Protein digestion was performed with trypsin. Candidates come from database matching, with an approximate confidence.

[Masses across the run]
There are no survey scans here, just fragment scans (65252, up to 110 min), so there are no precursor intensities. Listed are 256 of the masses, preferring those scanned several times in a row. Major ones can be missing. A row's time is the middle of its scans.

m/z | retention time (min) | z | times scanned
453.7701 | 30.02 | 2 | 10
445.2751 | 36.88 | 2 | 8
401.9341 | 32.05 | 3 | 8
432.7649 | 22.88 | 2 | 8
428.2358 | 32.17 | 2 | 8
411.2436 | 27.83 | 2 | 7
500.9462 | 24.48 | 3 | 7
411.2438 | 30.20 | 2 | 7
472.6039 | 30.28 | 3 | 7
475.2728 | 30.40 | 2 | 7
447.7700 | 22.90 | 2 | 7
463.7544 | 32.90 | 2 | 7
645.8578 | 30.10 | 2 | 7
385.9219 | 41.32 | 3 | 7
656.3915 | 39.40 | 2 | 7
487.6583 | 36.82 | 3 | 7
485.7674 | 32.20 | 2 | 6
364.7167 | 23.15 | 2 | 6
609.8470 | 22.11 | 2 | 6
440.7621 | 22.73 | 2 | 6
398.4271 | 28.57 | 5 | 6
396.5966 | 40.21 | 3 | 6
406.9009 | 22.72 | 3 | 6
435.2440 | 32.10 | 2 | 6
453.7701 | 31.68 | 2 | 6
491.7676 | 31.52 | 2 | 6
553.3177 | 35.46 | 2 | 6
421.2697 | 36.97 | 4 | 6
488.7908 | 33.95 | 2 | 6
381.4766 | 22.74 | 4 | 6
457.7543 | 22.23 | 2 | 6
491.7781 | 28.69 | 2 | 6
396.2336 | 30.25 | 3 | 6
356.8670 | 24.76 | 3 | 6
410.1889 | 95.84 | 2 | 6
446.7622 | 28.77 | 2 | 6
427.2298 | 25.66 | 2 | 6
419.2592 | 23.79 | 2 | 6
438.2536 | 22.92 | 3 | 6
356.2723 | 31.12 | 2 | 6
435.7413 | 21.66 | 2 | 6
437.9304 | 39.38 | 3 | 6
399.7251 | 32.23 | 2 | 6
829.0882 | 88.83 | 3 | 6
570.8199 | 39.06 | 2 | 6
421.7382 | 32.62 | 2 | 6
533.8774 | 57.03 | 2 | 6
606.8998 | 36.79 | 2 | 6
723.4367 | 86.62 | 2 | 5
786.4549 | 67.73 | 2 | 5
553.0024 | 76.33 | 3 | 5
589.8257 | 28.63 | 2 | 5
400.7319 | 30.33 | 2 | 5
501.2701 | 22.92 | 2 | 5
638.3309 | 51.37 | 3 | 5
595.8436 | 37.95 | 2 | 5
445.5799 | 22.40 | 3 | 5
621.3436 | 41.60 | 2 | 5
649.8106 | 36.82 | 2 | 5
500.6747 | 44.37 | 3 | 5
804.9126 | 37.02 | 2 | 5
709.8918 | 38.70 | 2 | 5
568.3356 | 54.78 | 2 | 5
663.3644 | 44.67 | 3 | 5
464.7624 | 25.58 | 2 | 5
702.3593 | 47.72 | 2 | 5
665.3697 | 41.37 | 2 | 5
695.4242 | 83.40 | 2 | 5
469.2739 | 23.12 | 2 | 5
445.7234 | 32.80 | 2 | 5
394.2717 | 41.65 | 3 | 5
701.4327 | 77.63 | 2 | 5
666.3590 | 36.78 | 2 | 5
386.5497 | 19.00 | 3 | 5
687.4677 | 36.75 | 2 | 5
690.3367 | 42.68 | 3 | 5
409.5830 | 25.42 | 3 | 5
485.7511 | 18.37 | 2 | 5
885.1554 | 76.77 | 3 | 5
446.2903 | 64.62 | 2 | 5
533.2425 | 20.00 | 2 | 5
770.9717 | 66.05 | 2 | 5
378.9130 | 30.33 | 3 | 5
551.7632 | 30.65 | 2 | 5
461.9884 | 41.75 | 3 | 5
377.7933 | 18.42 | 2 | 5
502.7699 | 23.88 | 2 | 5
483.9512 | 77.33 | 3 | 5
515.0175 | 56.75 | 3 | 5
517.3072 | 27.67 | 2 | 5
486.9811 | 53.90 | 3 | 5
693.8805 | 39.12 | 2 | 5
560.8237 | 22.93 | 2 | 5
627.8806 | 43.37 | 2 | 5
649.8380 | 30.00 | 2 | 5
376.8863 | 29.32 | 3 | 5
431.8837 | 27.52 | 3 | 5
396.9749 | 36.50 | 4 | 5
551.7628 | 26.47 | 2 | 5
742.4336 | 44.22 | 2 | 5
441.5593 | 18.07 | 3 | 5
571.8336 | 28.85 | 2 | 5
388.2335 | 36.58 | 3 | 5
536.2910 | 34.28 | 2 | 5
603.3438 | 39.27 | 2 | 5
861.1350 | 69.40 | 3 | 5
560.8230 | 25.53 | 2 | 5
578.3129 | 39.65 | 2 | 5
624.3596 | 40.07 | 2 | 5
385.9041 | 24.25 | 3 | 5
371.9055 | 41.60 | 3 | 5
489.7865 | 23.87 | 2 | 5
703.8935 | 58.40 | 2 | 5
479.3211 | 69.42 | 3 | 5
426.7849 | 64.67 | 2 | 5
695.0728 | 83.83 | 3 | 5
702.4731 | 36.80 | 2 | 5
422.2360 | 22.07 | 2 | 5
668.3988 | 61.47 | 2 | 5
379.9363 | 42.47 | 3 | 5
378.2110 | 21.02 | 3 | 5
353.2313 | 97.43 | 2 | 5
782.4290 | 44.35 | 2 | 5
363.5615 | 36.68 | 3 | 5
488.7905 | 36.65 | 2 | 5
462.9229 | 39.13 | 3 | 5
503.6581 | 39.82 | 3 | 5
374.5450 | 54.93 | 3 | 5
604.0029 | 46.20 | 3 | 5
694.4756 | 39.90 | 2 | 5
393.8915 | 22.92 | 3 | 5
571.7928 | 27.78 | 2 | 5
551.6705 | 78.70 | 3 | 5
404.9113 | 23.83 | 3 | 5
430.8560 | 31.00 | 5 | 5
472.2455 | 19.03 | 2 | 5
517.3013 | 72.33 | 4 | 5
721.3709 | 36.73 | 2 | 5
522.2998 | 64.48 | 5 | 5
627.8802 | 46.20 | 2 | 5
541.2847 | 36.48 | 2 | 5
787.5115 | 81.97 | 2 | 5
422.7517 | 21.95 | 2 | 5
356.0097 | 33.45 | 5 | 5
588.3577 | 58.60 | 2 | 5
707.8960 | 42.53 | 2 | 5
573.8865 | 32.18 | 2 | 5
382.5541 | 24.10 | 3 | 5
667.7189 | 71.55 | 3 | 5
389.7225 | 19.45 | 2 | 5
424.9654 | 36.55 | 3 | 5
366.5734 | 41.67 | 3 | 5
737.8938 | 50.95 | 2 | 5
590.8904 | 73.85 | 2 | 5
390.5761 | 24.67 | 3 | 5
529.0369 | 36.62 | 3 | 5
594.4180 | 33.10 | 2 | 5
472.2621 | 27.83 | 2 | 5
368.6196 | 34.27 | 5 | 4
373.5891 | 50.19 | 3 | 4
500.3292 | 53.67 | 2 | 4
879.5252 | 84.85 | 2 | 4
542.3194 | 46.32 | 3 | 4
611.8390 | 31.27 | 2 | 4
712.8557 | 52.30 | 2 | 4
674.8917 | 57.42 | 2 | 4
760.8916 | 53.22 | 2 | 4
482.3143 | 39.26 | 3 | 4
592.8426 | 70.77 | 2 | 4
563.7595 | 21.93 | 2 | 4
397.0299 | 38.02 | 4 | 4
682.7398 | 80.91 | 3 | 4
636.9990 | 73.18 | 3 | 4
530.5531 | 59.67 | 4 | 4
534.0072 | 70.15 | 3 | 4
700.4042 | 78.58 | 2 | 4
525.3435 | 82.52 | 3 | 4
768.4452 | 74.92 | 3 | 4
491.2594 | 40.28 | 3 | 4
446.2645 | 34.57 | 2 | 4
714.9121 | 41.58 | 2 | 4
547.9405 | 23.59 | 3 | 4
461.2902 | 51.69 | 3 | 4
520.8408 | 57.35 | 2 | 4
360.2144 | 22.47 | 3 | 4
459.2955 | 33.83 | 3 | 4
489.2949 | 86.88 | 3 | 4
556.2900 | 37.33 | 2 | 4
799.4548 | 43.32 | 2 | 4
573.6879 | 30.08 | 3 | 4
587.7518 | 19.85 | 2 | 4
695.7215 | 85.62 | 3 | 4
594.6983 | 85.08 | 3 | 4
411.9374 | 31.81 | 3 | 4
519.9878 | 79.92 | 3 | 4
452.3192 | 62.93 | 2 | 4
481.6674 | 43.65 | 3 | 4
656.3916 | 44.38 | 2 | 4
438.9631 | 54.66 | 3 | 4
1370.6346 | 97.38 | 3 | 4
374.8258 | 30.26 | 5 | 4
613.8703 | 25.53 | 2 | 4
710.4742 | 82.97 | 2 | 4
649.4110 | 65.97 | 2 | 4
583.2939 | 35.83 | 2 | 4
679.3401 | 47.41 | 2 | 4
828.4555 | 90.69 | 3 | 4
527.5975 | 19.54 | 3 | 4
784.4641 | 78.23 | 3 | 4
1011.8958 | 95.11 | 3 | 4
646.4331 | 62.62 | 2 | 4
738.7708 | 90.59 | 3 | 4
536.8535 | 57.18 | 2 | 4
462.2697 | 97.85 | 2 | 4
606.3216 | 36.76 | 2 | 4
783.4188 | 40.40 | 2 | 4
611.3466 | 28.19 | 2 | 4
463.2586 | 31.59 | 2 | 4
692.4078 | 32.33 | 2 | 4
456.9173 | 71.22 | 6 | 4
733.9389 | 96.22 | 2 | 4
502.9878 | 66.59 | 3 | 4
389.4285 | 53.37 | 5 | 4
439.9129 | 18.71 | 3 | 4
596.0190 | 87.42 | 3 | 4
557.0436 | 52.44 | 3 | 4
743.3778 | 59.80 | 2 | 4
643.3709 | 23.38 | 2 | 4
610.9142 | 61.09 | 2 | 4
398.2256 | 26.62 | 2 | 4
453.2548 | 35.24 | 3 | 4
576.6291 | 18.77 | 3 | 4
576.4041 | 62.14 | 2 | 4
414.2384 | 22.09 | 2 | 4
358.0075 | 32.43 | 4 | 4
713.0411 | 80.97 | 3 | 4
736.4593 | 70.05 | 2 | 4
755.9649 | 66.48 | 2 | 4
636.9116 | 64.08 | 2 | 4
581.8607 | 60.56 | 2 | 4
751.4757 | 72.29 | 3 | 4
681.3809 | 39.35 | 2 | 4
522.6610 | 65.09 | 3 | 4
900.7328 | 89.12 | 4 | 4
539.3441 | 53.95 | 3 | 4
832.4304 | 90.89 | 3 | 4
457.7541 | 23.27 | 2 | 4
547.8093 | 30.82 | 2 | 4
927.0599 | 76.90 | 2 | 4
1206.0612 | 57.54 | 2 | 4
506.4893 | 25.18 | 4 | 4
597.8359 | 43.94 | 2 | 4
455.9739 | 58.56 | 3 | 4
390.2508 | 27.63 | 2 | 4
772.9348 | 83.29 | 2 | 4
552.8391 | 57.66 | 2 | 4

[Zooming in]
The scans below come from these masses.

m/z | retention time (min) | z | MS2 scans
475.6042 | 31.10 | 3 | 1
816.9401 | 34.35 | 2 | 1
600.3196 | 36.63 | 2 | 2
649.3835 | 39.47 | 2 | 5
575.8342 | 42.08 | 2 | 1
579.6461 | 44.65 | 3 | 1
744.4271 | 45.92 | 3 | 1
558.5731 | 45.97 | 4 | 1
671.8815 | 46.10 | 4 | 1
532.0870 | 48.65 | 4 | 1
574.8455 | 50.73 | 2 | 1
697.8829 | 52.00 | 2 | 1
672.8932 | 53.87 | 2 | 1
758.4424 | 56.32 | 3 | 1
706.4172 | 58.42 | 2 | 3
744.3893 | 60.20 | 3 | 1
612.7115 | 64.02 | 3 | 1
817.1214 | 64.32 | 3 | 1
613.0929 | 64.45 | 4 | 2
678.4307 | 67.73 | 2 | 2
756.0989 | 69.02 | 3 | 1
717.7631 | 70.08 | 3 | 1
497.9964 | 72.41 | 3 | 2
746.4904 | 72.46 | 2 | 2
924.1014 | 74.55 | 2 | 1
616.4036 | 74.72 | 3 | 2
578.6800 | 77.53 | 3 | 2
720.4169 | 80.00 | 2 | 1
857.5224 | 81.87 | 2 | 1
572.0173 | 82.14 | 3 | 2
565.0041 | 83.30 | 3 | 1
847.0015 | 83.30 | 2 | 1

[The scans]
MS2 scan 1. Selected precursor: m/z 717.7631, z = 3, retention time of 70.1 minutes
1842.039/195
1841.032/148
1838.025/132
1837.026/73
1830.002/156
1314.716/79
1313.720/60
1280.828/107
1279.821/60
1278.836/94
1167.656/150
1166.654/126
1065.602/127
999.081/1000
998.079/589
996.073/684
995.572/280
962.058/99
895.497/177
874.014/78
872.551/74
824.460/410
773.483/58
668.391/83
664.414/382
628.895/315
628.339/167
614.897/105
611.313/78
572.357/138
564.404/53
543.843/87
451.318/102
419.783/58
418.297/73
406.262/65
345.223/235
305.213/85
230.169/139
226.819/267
Labelled peaks: 345.223: y3 +GLR, 628.339: y6 +GPE, 824.460: y8 +PV, 895.497: y9 +A, 1065.602: y11 +GL, 1166.654: y12 +T, 1313.720: y13 +F, 406.262: b1 +(tmtpro)-T, 419.783: b2^2 +K(tmtpro), 543.843: b4^2 +FT, 572.357: b5^2 +G, 628.895: b6^2 +L, 664.414: b7^2 +A, 611.313: y6-17, 305.213: cleaved tag, 1167.656: y12 iso1, 1314.716: y13 iso1
Possible peptides:
1. (tmtpro)-TK(tmtpro)FTGLAPVGPEGLR, secure, 99%

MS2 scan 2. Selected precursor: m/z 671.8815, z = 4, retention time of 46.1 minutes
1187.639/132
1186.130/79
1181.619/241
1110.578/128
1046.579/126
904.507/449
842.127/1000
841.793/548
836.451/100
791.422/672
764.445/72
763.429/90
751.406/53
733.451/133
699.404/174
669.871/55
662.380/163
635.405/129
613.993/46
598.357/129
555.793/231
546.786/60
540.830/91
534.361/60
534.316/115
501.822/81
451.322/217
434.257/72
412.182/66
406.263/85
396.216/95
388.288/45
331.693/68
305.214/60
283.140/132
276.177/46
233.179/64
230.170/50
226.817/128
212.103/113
Labelled peaks: 451.322: y1 +K(tmtpro), 733.451: y4 +PAN, 501.822: y6^2 +RL, 434.257: b1 +(tmtpro)-E, 540.830: b4^2 +VK(tmtpro)D, 669.871: b6^2 +EE, 406.263: a1, 305.214: cleaved tag
Possible peptides:
1. (tmtpro)-EVK(tmtpro)DEETQDRLPANK(tmtpro), probable, 90%
Looks chimeric with: (tmtpro)-TQQEIPNAETM(ox)K(tmtpro)/3 at m/z 672.03, with 534.316: b2, 598.357: y2, 662.380: b3, 699.404: y3, 791.422: b4, 904.507: b5, 1110.578: y7

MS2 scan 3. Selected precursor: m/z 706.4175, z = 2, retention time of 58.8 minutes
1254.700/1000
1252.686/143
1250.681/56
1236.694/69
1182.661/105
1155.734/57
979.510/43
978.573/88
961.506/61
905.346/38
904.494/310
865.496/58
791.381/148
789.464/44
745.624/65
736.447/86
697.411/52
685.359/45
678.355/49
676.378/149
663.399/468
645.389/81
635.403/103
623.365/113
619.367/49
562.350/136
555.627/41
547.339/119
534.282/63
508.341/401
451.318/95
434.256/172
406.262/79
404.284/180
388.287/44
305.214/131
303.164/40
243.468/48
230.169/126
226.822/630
Labelled peaks: 451.318: y1 +K(tmtpro), 508.341: y2 +G, 623.365: y3 +N(deam), 736.447: y4 +L, 865.496: y5 +E, 978.573: y6 +I, 434.256: b1 +(tmtpro)-E, 547.339: b2 +I, 676.378: b3 +E, 789.464: b4 +L, 904.494: b5 +N(deam), 961.506: b6 +G, 406.262: a1, 697.411: parent-18^2, 305.214: cleaved tag
Possible peptides:
1. (tmtpro)-EIELN(deam)GK(tmtpro), uncertain, 50%
2. (tmtpro)-ELELN(deam)GK(tmtpro), uncertain, 50%
These differ only by I and L, which have the same mass.

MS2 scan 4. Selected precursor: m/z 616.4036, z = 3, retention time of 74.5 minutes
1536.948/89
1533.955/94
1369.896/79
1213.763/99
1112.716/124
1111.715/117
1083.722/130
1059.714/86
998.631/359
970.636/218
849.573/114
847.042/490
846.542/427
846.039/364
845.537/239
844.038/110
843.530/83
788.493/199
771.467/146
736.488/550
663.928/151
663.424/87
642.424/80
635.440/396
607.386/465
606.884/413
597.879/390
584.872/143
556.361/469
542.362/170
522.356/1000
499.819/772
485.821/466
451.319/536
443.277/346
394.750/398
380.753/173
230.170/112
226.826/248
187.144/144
Labelled peaks: 451.319: y1 +K(tmtpro), 522.356: y2 +A, 635.440: y3 +L, 736.488: y4 +T, 849.573: y5 +I, 1059.714: y7 +PL, 788.493: b4, 394.750: b4^2, 443.277: b5^2 +P, 998.631: b6 +L, 499.819: b6^2, 1111.715: b7 +I, 556.361: b7^2, 606.884: b8^2 +T, 663.424: b9^2 +L, 642.424: b3-17, 771.467: b4-17, 597.879: b8-18^2, 970.636: a6, 1083.722: a7, 607.386: b8^2 iso1, 1112.716: b7 iso1
Possible peptides:
1. (tmtpro)-RVVEPLITLAK(tmtpro), secure, 99%

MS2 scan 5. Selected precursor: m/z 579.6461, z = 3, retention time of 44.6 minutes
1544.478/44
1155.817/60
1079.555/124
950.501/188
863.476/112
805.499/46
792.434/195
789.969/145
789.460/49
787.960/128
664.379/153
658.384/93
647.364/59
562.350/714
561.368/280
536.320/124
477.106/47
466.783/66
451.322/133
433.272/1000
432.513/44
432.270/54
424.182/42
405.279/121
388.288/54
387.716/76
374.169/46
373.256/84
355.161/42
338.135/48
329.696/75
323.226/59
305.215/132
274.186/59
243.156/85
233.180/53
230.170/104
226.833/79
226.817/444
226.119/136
Labelled peaks: 274.186: y2 +VR, 373.256: y3 +V, 536.320: y4 +Y, 664.379: y5 +Q, 792.434: y6 +Q, 863.476: y7 +A, 950.501: y8 +S, 1079.555: y9 +E, 433.272: b1 +(tmtpro)-Q, 658.384: b3 +PQ, 405.279: a1, 226.119: internal PQ, 355.161: internal PQE, 305.215: cleaved tag
Possible peptides:
1. (tmtpro)-QPQESAQQYVVR, secure, 99%

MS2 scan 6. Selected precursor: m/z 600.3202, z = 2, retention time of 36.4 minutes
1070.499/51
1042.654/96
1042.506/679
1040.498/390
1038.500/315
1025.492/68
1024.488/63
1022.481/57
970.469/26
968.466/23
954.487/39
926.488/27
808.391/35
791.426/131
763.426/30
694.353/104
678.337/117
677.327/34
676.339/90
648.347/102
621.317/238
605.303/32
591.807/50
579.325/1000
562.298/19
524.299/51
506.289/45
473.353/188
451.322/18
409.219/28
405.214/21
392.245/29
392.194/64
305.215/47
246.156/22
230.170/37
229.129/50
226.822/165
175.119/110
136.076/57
Labelled peaks: 175.119: y1 +R, 246.156: y2 +A, 409.219: y3 +Y, 579.325: y5 +GL, 694.353: y6 +N(deam), 808.391: y7 +N, 392.245: b1 +(tmtpro)-S, 506.289: b2 +N, 621.317: b3 +N(deam), 678.337: b4 +G, 791.426: b5 +L, 954.487: b6 +Y, 229.129: y2-17, 392.194: y3-17, 562.298: y5-17, 677.327: y6-17, 763.426: a5, 926.488: a6, 591.807: parent-17^2, 405.214: internal GLYA, 136.076: imm Y, 305.215: cleaved tag
Possible peptides:
1. (tmtpro)-SNN(deam)GLYAR, secure, 99%

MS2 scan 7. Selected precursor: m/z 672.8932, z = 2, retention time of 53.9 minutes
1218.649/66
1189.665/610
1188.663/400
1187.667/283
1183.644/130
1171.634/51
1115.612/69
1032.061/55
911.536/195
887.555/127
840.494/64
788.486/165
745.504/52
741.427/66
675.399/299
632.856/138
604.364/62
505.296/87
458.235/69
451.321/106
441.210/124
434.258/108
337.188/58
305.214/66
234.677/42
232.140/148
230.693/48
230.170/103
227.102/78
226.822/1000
Labelled peaks: 232.140: y2 +GR, 458.235: y4 +PE, 741.427: y7 +AIV, 840.494: y8 +V, 911.536: y9 +A, 434.258: b1 +(tmtpro)-E, 505.296: b2 +A, 604.364: b3 +V, 675.399: b4 +A, 788.486: b5 +I, 887.555: b6 +V, 441.210: y4-17, 305.214: cleaved tag
Possible peptides:
1. (tmtpro)-EAVAIVPEGR, secure, 99%

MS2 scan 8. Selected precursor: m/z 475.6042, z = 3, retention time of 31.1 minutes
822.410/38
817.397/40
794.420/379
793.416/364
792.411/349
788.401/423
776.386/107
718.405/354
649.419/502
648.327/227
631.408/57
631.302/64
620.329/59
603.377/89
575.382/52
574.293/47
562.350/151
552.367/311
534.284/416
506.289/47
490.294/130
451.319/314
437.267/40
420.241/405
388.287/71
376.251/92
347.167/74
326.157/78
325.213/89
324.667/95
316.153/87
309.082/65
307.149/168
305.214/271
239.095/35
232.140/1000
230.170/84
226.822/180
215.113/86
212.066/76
Labelled peaks: 451.319: y1 +K(tmtpro), 552.367: y2 +T, 649.419: y3 +P, 325.213: y3^2, 420.241: b1 +(tmtpro)-D, 534.284: b2 +N, 648.327: b3 +N, 776.386: b4 +Q, 631.408: y3-18, 631.302: b3-17, 506.289: a2, 620.329: a3, 305.214: cleaved tag
Possible peptides:
1. (tmtpro)-DNNQPTK(tmtpro), secure, 99%

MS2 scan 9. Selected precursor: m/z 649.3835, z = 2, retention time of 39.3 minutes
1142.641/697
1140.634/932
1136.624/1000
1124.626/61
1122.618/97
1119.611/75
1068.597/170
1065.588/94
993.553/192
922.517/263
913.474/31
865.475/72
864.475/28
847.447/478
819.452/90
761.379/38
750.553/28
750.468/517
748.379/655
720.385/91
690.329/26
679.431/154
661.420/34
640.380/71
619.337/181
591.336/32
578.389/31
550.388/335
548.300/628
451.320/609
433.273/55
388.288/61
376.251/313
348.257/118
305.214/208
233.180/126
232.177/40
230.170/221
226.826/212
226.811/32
Labelled peaks: 451.320: y1 +K(tmtpro), 550.388: y2 +V, 679.431: y3 +E, 750.468: y4 +A, 922.517: y6 +GD, 376.251: b1 +(tmtpro)-A, 433.273: b2 +G, 548.300: b3 +D, 619.337: b4 +A, 748.379: b5 +E, 847.447: b6 +V, 661.420: y3-18, 348.257: a1, 720.385: a5, 819.452: a6, 640.380: parent-18^2, 305.214: cleaved tag
Possible peptides:
1. (tmtpro)-AGDAEVK(tmtpro), secure, 99%

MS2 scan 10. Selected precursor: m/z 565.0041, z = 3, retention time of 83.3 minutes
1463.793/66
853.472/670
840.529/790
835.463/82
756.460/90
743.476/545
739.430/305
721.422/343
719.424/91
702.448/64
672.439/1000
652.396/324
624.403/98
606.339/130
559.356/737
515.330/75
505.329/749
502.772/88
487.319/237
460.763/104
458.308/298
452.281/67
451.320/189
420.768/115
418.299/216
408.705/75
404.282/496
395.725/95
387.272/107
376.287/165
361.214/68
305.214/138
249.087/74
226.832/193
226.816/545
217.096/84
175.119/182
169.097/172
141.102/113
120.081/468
Labelled peaks: 175.119: y1 +R, 387.272: y3 +LV, 458.308: y4 +A, 559.356: y5 +T, 672.439: y6 +I, 743.476: y7 +A, 840.529: y8 +P, 420.768: y8^2, 404.282: b1 +(tmtpro)-V, 505.329: b2 +T, 652.396: b3 +F, 739.430: b4 +S, 853.472: b5 +N, 487.319: b2-18, 721.422: b4-18, 835.463: b5-18, 376.287: a1, 624.403: a3, 141.102: internal PA-28, 169.097: internal PA, 120.081: imm F, 305.214: cleaved tag
Possible peptides:
1. (tmtpro)-VTFSNPAITALVR, secure, 99%

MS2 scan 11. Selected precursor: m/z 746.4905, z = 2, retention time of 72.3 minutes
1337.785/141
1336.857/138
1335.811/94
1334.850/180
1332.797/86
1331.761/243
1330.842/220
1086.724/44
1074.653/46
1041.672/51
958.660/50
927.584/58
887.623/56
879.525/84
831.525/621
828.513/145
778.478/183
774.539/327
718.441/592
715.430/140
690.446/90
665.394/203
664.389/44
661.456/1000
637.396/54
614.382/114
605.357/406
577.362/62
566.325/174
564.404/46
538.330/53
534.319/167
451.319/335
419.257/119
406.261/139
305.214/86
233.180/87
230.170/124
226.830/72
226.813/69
Labelled peaks: 451.319: y1 +K(tmtpro), 564.404: y2 +L, 661.456: y3 +P, 774.539: y4 +L, 887.623: y5 +I, 958.660: y6 +A, 1086.724: y7 +Q, 406.261: b1 +(tmtpro)-T, 534.319: b2 +Q, 605.357: b3 +A, 718.441: b4 +I, 831.525: b5 +L, 577.362: a3, 690.446: a4, 305.214: cleaved tag
Possible peptides:
1. (tmtpro)-TQAILPLK(tmtpro), secure, 99%
Looks chimeric with: (tmtpro)-NFVLTYK(tmtpro)/2 at m/z 746.95, with 566.325: b2, 614.382: y2, 665.394: b3, 715.430: y3, 778.478: b4, 828.513: y4, 879.525: b5, 927.584: y5, 1074.653: y6

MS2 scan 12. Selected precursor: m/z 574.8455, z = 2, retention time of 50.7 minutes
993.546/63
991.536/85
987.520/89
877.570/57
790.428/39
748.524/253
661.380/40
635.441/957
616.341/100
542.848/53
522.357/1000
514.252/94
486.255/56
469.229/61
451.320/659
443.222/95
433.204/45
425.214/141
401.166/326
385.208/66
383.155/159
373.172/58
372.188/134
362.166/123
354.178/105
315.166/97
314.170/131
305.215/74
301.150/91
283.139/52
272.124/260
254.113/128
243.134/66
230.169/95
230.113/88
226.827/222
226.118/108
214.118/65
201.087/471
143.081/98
Labelled peaks: 451.320: y1 +K(tmtpro), 522.357: y2 +A, 635.441: y3 +L, 748.524: y4 +I, 877.570: y5 +E, 201.087: b2 +EA, 272.124: b3 +A, 401.166: b4 +E, 514.252: b5 +I, 254.113: b3-18, 383.155: b4-18, 373.172: a4, 486.255: a5, 143.081: internal AA, 243.134: internal EI, 314.170: internal AEI, 385.208: internal AAEI, 305.215: cleaved tag
Possible peptides:
1. EAAEILAK(tmtpro), secure, 99%

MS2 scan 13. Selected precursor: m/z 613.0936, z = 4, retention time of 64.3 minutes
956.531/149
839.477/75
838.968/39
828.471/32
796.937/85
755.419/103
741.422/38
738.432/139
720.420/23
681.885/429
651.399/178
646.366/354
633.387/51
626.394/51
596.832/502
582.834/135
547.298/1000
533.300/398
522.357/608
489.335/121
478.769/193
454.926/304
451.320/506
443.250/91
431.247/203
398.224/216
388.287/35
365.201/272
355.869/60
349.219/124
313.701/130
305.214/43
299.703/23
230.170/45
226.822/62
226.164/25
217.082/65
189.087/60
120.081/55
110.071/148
Labelled peaks: 451.320: y1 +K(tmtpro), 226.164: y1^2, 522.357: y2 +A, 651.399: y3 +E, 738.432: y4 +S, 839.477: y5 +T, 489.335: b2 +(tmtpro)-LA, 626.394: b3 +H, 313.701: b3^2, 349.219: b4^2 +A, 828.471: b5 +M, 443.250: b6^2 +G, 956.531: b7 +A, 478.769: b7^2, 547.298: b8^2 +H, 365.201: b8^3, 596.832: b9^2 +V, 398.224: b9^3, 646.366: b10^2 +V, 431.247: b10^3, 681.885: b11^2 +A, 454.926: b11^3, 755.419: b12^2 +F, 633.387: y3-18, 720.420: y4-18, 796.937: b13-18^2, 189.087: internal TS, 217.082: internal SE, 110.071: imm H, 120.081: imm F, 305.214: cleaved tag
Possible peptides:
1. (tmtpro)-LAHAMGAHVVAFTTSEAK(tmtpro), secure, 99%

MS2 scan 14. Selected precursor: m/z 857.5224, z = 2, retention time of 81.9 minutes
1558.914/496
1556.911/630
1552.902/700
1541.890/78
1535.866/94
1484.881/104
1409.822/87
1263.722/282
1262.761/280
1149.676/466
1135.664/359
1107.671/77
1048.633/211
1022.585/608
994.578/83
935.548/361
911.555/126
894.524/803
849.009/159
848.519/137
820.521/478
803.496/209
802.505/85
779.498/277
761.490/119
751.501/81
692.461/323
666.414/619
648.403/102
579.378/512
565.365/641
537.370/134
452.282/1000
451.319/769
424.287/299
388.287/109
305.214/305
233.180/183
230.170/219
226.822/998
Labelled peaks: 451.319: y1 +K(tmtpro), 579.378: y2 +Q, 692.461: y3 +L, 820.521: y4 +Q, 935.548: y5 +D, 1048.633: y6 +L, 1149.676: y7 +T, 1262.761: y8 +I, 452.282: b1 +(tmtpro)-F, 565.365: b2 +I, 666.414: b3 +T, 779.498: b4 +L, 894.524: b5 +D, 1022.585: b6 +Q, 1135.664: b7 +L, 1263.722: b8 +Q, 802.505: y4-18, 803.496: y4-17, 648.403: b3-18, 761.490: b4-18, 424.287: a1, 537.370: a2, 751.501: a4, 1107.671: a7, 848.519: parent-18^2, 849.009: parent-17^2, 305.214: cleaved tag
Possible peptides:
1. (tmtpro)-FITLDQLQK(tmtpro), secure, 99%

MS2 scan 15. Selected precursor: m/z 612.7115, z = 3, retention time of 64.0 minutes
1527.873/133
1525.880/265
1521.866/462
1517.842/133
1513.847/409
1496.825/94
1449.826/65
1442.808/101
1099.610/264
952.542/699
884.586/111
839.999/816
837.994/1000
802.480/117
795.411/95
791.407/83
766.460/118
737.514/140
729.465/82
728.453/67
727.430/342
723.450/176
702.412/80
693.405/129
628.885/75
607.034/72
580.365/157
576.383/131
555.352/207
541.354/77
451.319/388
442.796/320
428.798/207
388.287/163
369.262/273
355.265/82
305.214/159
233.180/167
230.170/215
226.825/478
Labelled peaks: 451.319: y1 +K(tmtpro), 580.365: y2 +E, 727.430: y3 +F, 952.542: y5 +PQ, 1099.610: y6 +F, 737.514: b1 +(tmtpro)-K(tmtpro), 369.262: b1^2, 884.586: b2 +F, 442.796: b2^2, 555.352: b4^2 +PQ, 628.885: b5^2 +F, 693.405: b6^2 +E, 607.034: parent-17^3, 305.214: cleaved tag
Possible peptides:
1. (tmtpro)-K(tmtpro)FPQFEK(tmtpro), secure, 99%

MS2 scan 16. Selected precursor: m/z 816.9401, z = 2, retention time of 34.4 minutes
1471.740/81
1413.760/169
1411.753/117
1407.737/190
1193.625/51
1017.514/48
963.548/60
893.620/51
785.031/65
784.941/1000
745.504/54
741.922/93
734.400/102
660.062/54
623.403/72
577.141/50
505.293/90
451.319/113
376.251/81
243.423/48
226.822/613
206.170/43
Labelled peaks: 451.319: y1 +K(tmtpro), 623.403: y3 +AT, 376.251: b1 +(tmtpro)-A, 505.293: b2 +E, 734.400: b4 +TQ, 963.548: y6-64, 1193.625: y8-64, 1017.514: b7-64, 784.941: parent-64^2
Possible peptides:
1. (tmtpro)-AETQM(ox)EATK(tmtpro), probable, 90%

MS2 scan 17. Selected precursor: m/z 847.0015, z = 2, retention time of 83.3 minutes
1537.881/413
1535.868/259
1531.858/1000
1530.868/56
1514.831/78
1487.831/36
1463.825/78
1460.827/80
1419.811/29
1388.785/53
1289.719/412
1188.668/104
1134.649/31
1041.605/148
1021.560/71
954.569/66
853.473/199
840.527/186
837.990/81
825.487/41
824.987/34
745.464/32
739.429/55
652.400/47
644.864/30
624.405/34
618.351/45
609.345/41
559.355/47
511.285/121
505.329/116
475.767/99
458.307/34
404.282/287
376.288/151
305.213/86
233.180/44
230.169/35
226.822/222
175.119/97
Same neutral mass as scan 10, in a different charge state and at about the same time. Recurring here: that scan's b2, b3, b4, b5, y1, y4, y5 and y8.
Labelled peaks: 175.119: y1 +R, 458.307: y4 +ALV, 559.355: y5 +T, 840.527: y8 +PAI, 954.569: y9 +N, 1041.605: y10 +S, 1188.668: y11 +F, 1289.719: y12 +T, 404.282: b1 +(tmtpro)-V, 505.329: b2 +T, 652.400: b3 +F, 739.429: b4 +S, 853.473: b5 +N, 1021.560: b7 +PA, 1134.649: b8 +I, 1419.811: b11 +TAL, 376.288: a1, 624.405: a3, 837.990: parent-18^2, 305.213: cleaved tag
Possible peptides:
1. (tmtpro)-VTFSNPAITALVR, secure, 99%

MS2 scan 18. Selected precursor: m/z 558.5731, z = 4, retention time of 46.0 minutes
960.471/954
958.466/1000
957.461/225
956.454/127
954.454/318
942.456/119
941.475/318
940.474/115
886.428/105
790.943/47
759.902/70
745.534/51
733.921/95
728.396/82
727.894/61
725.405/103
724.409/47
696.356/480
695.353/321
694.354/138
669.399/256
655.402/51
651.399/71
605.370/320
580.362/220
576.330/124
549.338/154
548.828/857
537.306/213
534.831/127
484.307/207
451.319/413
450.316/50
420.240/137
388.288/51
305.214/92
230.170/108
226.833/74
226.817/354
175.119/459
Labelled peaks: 451.319: y1 +K(tmtpro), 580.362: y2 +E, 651.399: y3 +A, 484.307: b3^2 +(tmtpro)-TEK(tmtpro), 548.828: b4^2 +E, 605.370: b5^2 +L, 669.399: b6^2 +Q, 733.921: b7^2 +E, 790.943: b8^2 +N, 725.405: b7-17^2, 305.214: cleaved tag
Possible peptides:
1. (tmtpro)-TEK(tmtpro)ELQENAEK(tmtpro), secure, 99%

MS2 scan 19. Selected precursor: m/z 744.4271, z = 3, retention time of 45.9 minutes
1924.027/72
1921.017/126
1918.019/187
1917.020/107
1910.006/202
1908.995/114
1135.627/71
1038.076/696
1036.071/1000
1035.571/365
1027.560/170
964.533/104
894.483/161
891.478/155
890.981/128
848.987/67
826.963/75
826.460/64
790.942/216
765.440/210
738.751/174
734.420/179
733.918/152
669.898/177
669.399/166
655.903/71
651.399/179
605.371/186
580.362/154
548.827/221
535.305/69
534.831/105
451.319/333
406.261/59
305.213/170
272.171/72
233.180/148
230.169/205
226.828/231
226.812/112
The same neutral mass as scan 18, in a different charge state and at about the same time. Shared peaks include scan 18's b4^2, b5^2, b6^2, b7^2, b8^2, y1, y2 and y3.
Labelled peaks: 451.319: y1 +K(tmtpro), 580.362: y2 +E, 651.399: y3 +A, 765.440: y4 +N, 894.483: y5 +E, 1135.627: y7 +LQ, 848.987: y9^2 +K(tmtpro)E, 406.261: b1 +(tmtpro)-T, 535.305: b2 +E, 548.827: b4^2 +K(tmtpro)E, 605.371: b5^2 +L, 669.399: b6^2 +Q, 733.918: b7^2 +E, 790.942: b8^2 +N, 826.460: b9^2 +A, 890.981: b10^2 +E, 738.751: parent-17^3, 305.213: cleaved tag, 669.898: b6^2 iso1, 734.420: b7^2 iso1, 826.963: b9^2 iso1, 891.478: b10^2 iso1
Possible peptides:
1. (tmtpro)-TEK(tmtpro)ELQENAEK(tmtpro), secure, 99%

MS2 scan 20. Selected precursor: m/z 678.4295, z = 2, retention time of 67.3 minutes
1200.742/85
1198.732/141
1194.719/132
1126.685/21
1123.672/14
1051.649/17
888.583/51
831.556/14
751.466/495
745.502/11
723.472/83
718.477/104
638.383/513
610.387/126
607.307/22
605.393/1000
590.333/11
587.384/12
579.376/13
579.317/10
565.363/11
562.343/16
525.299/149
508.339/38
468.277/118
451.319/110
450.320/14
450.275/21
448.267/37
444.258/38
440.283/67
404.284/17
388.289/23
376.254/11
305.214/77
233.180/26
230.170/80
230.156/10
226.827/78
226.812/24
Labelled peaks: 451.319: y1 +K(tmtpro), 508.339: y2 +G, 605.393: y3 +P, 718.477: y4 +I, 831.556: y5 +L, 888.583: y6 +G, 468.277: b1 +(tmtpro)-Y, 525.299: b2 +G, 638.383: b3 +L, 751.466: b4 +I, 587.384: y3-18, 440.283: a1, 610.387: a3, 723.472: a4, 305.214: cleaved tag
Possible peptides:
1. (tmtpro)-YGLIPGK(tmtpro), secure, 99%

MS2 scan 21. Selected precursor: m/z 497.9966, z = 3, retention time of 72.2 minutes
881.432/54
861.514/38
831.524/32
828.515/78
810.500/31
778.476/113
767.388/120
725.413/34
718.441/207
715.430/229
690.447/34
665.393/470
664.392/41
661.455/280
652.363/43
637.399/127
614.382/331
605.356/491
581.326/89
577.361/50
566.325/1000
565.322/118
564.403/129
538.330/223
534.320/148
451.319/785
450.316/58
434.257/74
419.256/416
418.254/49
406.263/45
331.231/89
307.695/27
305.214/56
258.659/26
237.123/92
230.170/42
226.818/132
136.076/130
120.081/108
The same neutral mass as scan 11, at another charge and at about the same time. Shared peaks include scan 11's b1, b2, b3, b4, b5, y1, y2 and y3.
Labelled peaks: 451.319: y1 +K(tmtpro), 564.403: y2 +L, 661.455: y3 +P, 331.231: y3^2, 406.263: b1 +(tmtpro)-T, 534.320: b2 +Q, 605.356: b3 +A, 718.441: b4 +I, 831.524: b5 +L, 577.361: a3, 690.447: a4, 305.214: cleaved tag
Possible peptides:
1. (tmtpro)-TQAILPLK(tmtpro), secure, 99%
Looks chimeric with: (tmtpro)-NFVLTYK(tmtpro)/3 at m/z 498.31, with 566.325: b2, 614.382: y2, 665.393: b3, 715.430: y3, 778.476: b4, 828.515: y4

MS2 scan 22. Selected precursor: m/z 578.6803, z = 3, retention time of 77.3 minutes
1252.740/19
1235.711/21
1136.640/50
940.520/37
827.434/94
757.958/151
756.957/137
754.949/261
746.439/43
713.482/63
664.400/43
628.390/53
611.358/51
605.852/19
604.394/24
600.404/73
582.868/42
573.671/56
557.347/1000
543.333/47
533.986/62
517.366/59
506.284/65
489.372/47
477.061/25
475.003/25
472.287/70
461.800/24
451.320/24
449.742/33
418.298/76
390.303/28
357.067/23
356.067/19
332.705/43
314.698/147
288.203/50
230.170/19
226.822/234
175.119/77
Labelled peaks: 175.119: y1 +R, 288.203: y2 +I, 472.287: y4 +PS, 628.390: y5 +R, 314.698: y5^2, 418.298: b1 +(tmtpro)-I, 517.366: b2 +V, 664.400: b3 +M(ox), 611.358: y5-17, 827.434: y7-17, 940.520: y8-17, 1252.740: y11-64, 600.404: b3-64, 713.482: b4-64, 390.303: a1, 489.372: a2, 557.347: parent-64^3
Possible peptides:
1. (tmtpro)-IVM(ox)LLTDRPSIR, secure, 99%

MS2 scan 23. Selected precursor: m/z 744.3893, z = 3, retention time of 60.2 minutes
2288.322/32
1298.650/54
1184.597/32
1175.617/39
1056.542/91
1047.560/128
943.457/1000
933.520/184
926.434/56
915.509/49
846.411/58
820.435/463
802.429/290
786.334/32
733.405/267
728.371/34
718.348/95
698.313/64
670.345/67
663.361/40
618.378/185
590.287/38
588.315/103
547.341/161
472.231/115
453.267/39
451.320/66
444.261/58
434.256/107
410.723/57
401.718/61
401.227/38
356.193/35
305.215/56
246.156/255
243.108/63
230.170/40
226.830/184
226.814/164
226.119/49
Labelled peaks: 246.156: y2 +AR, 590.287: y5 +QTD, 718.348: y6 +Q, 846.411: y7 +Q, 943.457: y8 +P, 472.231: y8^2, 1056.542: y9 +L, 1184.597: y10 +Q, 1298.650: y11 +N, 434.256: b1 +(tmtpro)-E, 547.341: b2 +I, 618.378: b3 +A, 733.405: b4 +D, 820.435: b5 +S, 933.520: b6 +L, 1047.560: b7 +N, 1175.617: b8 +Q, 926.434: y8-17, 802.429: b5-18, 915.509: b6-18, 226.119: internal PQ, 243.108: internal NQ, 356.193: internal LNQ, 698.313: internal PQQQTD, 305.215: cleaved tag
Possible peptides:
1. (tmtpro)-EIADSLNQLPQQQTDAR, secure, 99%

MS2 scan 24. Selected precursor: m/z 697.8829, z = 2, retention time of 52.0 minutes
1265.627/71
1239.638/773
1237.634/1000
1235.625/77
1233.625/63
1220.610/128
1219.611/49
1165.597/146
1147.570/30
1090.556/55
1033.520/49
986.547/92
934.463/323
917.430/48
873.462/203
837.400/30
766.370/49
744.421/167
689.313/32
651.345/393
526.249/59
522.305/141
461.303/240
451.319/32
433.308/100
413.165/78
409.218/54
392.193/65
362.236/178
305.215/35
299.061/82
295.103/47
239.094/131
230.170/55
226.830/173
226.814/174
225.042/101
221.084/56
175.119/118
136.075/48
Labelled peaks: 175.119: y1 +R, 409.218: y3 +YA, 522.305: y4 +I, 651.345: y5 +E, 766.370: y6 +D, 934.463: y8 +PA, 1033.520: y9 +V, 362.236: b1 +(tmtpro)-G, 461.303: b2 +V, 744.421: b5 +PAD, 873.462: b6 +E, 986.547: b7 +I, 392.193: y3-17, 917.430: y8-17, 433.308: a2, 413.165: internal PADE, 526.249: internal PADEI, 689.313: internal PADEIY, 136.075: imm Y, 305.215: cleaved tag
Possible peptides:
1. (tmtpro)-GVPADEIYAR, secure, 99%

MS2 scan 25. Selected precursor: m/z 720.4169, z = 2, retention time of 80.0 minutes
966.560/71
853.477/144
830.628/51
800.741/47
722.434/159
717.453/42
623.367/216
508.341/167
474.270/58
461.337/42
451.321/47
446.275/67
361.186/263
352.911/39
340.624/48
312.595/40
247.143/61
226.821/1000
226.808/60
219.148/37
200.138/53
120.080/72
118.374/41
Labelled peaks: 451.321: y1 +K(tmtpro), 508.341: y2 +G, 623.367: y3 +D, 722.434: y4 +V, 853.477: y5 +M, 966.560: y6 +L, 247.143: b2 +FV, 361.186: b3 +N, 474.270: b4 +I, 219.148: a2, 446.275: a4, 120.080: imm F
Possible peptides:
1. FVNILMVDGK(tmtpro), secure, 99%

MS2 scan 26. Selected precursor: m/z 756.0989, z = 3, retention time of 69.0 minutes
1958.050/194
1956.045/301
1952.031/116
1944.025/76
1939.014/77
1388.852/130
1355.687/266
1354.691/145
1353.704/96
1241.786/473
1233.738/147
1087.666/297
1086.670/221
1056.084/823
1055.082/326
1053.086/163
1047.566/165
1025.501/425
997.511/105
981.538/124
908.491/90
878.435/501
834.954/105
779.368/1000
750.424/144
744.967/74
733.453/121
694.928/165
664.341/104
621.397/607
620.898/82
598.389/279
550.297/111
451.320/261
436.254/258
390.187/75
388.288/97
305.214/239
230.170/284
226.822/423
Labelled peaks: 451.320: y1 +K(tmtpro), 598.389: y2 +F, 1241.786: y5 +PNK(tmtpro), 621.397: y5^2, 1388.852: y6 +F, 694.928: y6^2, 436.254: b1 +(tmtpro)-M, 550.297: b2 +N, 664.341: b3 +N, 779.368: b4 +D, 878.435: b5 +V, 1025.501: b6 +F, 834.954: b9^2 +PNK(tmtpro), 908.491: b10^2 +F, 997.511: a6, 750.424: parent-17^3, 305.214: cleaved tag
Possible peptides:
1. (tmtpro)-MNNDVFPNK(tmtpro)FK(tmtpro), secure, 99%

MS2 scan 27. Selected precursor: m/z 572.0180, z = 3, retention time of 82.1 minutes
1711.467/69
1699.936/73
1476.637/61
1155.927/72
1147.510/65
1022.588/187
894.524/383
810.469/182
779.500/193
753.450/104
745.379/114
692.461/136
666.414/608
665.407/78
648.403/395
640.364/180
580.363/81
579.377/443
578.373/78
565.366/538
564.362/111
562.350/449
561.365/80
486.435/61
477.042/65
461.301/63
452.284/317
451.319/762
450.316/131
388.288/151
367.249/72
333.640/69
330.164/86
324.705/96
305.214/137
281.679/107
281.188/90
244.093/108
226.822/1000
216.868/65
Same neutral mass as scan 14, at another charge and at about the same time. The peaks in common include scan 14's b2, b3, b4, b5, b6, y1, y2 and y3.
Labelled peaks: 451.319: y1 +K(tmtpro), 579.377: y2 +Q, 692.461: y3 +L, 452.284: b1 +(tmtpro)-F, 565.366: b2 +I, 666.414: b3 +T, 779.500: b4 +L, 894.524: b5 +D, 1022.588: b6 +Q, 561.365: y2-18, 562.350: y2-17, 281.679: y2-17^2, 648.403: b3-18, 244.093: internal DQ, 330.164: internal TLD, 305.214: cleaved tag
Possible peptides:
1. (tmtpro)-FITLDQLQK(tmtpro), secure, 99%

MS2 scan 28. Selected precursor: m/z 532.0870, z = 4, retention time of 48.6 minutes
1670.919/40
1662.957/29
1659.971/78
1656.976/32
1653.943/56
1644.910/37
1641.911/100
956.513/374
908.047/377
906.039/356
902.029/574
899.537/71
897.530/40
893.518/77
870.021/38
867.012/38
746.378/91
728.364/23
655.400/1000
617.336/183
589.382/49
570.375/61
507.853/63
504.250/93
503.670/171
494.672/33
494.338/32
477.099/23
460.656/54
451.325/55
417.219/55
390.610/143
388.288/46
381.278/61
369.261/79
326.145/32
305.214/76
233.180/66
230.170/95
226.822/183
Labelled peaks: 417.219: y4, 504.250: y5 +S, 617.336: y6 +L, 746.378: y7 +E, 956.513: y9 +PL, 369.261: b1^2 +(tmtpro)-K(tmtpro), 390.610: b2^3 +K(tmtpro), 460.656: b4^3 +PL, 503.670: b5^3 +E, 570.375: b7^3 +LS, 589.382: b8^3 +G, 728.364: y7-18, 305.214: cleaved tag
Possible peptides:
1. (tmtpro)-K(tmtpro)K(tmtpro)PLELSGGQR, secure, 99%

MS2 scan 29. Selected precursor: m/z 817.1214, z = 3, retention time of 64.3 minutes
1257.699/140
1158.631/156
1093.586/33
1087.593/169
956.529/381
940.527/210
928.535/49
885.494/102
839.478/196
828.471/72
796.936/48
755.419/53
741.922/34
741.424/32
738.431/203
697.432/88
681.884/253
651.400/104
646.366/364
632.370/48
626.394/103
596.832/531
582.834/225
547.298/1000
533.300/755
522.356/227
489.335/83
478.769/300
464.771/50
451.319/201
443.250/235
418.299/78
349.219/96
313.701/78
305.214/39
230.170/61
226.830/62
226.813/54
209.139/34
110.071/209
Same neutral mass as scan 13, at another charge and at about the same time. Shared peaks include scan 13's b10^2, b11^2, b12^2, y1, y2, y3, y4 and y5.
Labelled peaks: 451.319: y1 +K(tmtpro), 522.356: y2 +A, 651.400: y3 +E, 738.431: y4 +S, 839.478: y5 +T, 940.527: y6 +T, 1087.593: y7 +F, 1158.631: y8 +A, 1257.699: y9 +V, 418.299: b1 +(tmtpro)-L, 489.335: b2 +A, 626.394: b3 +H, 313.701: b3^2, 697.432: b4 +A, 349.219: b4^2, 828.471: b5 +M, 885.494: b6 +G, 443.250: b6^2, 956.529: b7 +A, 478.769: b7^2, 1093.586: b8 +H, 547.298: b8^2, 596.832: b9^2 +V, 646.366: b10^2 +V, 681.884: b11^2 +A, 755.419: b12^2 +F, 796.936: b13-18^2, 928.535: a7, 110.071: imm H, 305.214: cleaved tag
Possible peptides:
1. (tmtpro)-LAHAMGAHVVAFTTSEAK(tmtpro), secure, 99%

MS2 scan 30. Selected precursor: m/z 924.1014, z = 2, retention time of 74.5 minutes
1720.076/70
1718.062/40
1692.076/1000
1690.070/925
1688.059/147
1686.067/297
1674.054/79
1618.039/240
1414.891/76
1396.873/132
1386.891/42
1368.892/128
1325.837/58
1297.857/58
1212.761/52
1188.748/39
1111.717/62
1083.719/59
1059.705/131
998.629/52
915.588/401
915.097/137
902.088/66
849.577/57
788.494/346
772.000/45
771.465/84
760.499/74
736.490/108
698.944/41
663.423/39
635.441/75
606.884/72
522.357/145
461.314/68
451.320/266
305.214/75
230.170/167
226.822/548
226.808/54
The same neutral mass as scan 4, at another charge and at about the same time. Recurring here: scan 4's b8^2, b9^2, y1, y2, y3, y4, y5 and y7.
Labelled peaks: 451.320: y1 +K(tmtpro), 522.357: y2 +A, 635.441: y3 +L, 736.490: y4 +T, 849.577: y5 +I, 1059.705: y7 +PL, 1188.748: y8 +E, 1386.891: y10 +VV, 461.314: b1 +(tmtpro)-R, 788.494: b4 +VVE, 998.629: b6 +PL, 1111.717: b7 +I, 1212.761: b8 +T, 606.884: b8^2, 1325.837: b9 +L, 663.423: b9^2, 1396.873: b10 +A, 698.944: b10^2, 1368.892: y10-18, 771.465: b4-17, 760.499: a4, 1083.719: a7, 1297.857: a9, 915.097: parent-18^2, 915.588: parent-17^2, 305.214: cleaved tag
Possible peptides:
1. (tmtpro)-RVVEPLITLAK(tmtpro), secure, 99%

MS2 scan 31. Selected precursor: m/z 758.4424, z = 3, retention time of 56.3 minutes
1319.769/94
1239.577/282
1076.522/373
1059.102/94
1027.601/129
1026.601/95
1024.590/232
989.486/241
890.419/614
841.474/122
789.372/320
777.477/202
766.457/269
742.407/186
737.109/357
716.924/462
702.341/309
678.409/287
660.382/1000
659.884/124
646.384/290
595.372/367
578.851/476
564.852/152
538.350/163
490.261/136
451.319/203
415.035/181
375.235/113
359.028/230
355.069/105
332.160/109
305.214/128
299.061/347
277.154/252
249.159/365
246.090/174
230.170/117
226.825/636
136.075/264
Labelled peaks: 451.319: y1 +K(tmtpro), 538.350: y2 +S, 595.372: y3 +G, 742.407: y4 +M(ox), 841.474: y5 +V, 578.851: b6^2, 1319.769: b7 +Y, 660.382: b7^2, 716.924: b8^2 +I, 766.457: b9^2 +V, 678.409: y4-64, 777.477: y5-64, 737.109: parent-64^3, 136.075: imm Y, 305.214: cleaved tag
Possible peptides:
1. (tmtpro)-K(tmtpro)AYGGAYIVM(ox)GSK(tmtpro), secure, 99%

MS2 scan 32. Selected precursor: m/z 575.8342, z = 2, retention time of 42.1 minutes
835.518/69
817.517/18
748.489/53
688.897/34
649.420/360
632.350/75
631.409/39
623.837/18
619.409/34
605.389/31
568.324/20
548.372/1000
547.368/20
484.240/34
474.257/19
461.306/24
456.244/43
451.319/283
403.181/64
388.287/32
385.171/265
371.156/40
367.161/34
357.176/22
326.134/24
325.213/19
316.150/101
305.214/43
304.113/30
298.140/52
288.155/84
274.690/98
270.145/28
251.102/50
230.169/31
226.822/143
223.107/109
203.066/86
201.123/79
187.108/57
Labelled peaks: 451.319: y1 +K(tmtpro), 548.372: y2 +P, 649.420: y3 +T, 748.489: y4 +V, 835.518: y5 +S, 203.066: b2 +SD, 316.150: b3 +I, 403.181: b4 +S, 631.409: y3-18, 817.517: y5-18, 298.140: b3-18, 385.171: b4-18, 484.240: b5-18, 288.155: a3, 187.108: internal SV, 201.123: internal IS, 305.214: cleaved tag
Possible peptides:
1. SDISVTPK(tmtpro), secure, 99%

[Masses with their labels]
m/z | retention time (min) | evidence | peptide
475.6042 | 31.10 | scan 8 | (tmtpro)-DNNQPTK(tmtpro)
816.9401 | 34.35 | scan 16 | (tmtpro)-AETQM(ox)EATK(tmtpro)
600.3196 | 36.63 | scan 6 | (tmtpro)-SNN(deam)GLYAR
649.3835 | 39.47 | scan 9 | (tmtpro)-AGDAEVK(tmtpro)
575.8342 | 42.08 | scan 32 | SDISVTPK(tmtpro)
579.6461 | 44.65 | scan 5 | (tmtpro)-QPQESAQQYVVR
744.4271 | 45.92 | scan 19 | (tmtpro)-TEK(tmtpro)ELQENAEK(tmtpro)
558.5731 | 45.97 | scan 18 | (tmtpro)-TEK(tmtpro)ELQENAEK(tmtpro)
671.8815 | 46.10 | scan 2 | (tmtpro)-EVK(tmtpro)DEETQDRLPANK(tmtpro)
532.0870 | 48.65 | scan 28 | (tmtpro)-K(tmtpro)K(tmtpro)PLELSGGQR
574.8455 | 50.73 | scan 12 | EAAEILAK(tmtpro)
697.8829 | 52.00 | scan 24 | (tmtpro)-GVPADEIYAR
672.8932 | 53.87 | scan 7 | (tmtpro)-EAVAIVPEGR
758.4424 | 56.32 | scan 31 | (tmtpro)-K(tmtpro)AYGGAYIVM(ox)GSK(tmtpro)
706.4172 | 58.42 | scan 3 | (tmtpro)-EIELN(deam)GK(tmtpro) (I or L uncertain)
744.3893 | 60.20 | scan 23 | (tmtpro)-EIADSLNQLPQQQTDAR
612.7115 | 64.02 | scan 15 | (tmtpro)-K(tmtpro)FPQFEK(tmtpro)
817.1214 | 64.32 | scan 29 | (tmtpro)-LAHAMGAHVVAFTTSEAK(tmtpro)
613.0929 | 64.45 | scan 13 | (tmtpro)-LAHAMGAHVVAFTTSEAK(tmtpro)
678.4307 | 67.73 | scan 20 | (tmtpro)-YGLIPGK(tmtpro)
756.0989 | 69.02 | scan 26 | (tmtpro)-MNNDVFPNK(tmtpro)FK(tmtpro)
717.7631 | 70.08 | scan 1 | (tmtpro)-TK(tmtpro)FTGLAPVGPEGLR
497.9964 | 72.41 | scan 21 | (tmtpro)-TQAILPLK(tmtpro)
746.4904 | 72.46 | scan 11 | (tmtpro)-TQAILPLK(tmtpro)
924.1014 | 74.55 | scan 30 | (tmtpro)-RVVEPLITLAK(tmtpro)
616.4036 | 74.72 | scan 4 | (tmtpro)-RVVEPLITLAK(tmtpro)
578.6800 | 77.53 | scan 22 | (tmtpro)-IVM(ox)LLTDRPSIR
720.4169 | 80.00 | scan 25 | FVNILMVDGK(tmtpro)
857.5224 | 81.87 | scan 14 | (tmtpro)-FITLDQLQK(tmtpro)
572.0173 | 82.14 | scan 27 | (tmtpro)-FITLDQLQK(tmtpro)
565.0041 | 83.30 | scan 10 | (tmtpro)-VTFSNPAITALVR
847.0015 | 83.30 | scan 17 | (tmtpro)-VTFSNPAITALVR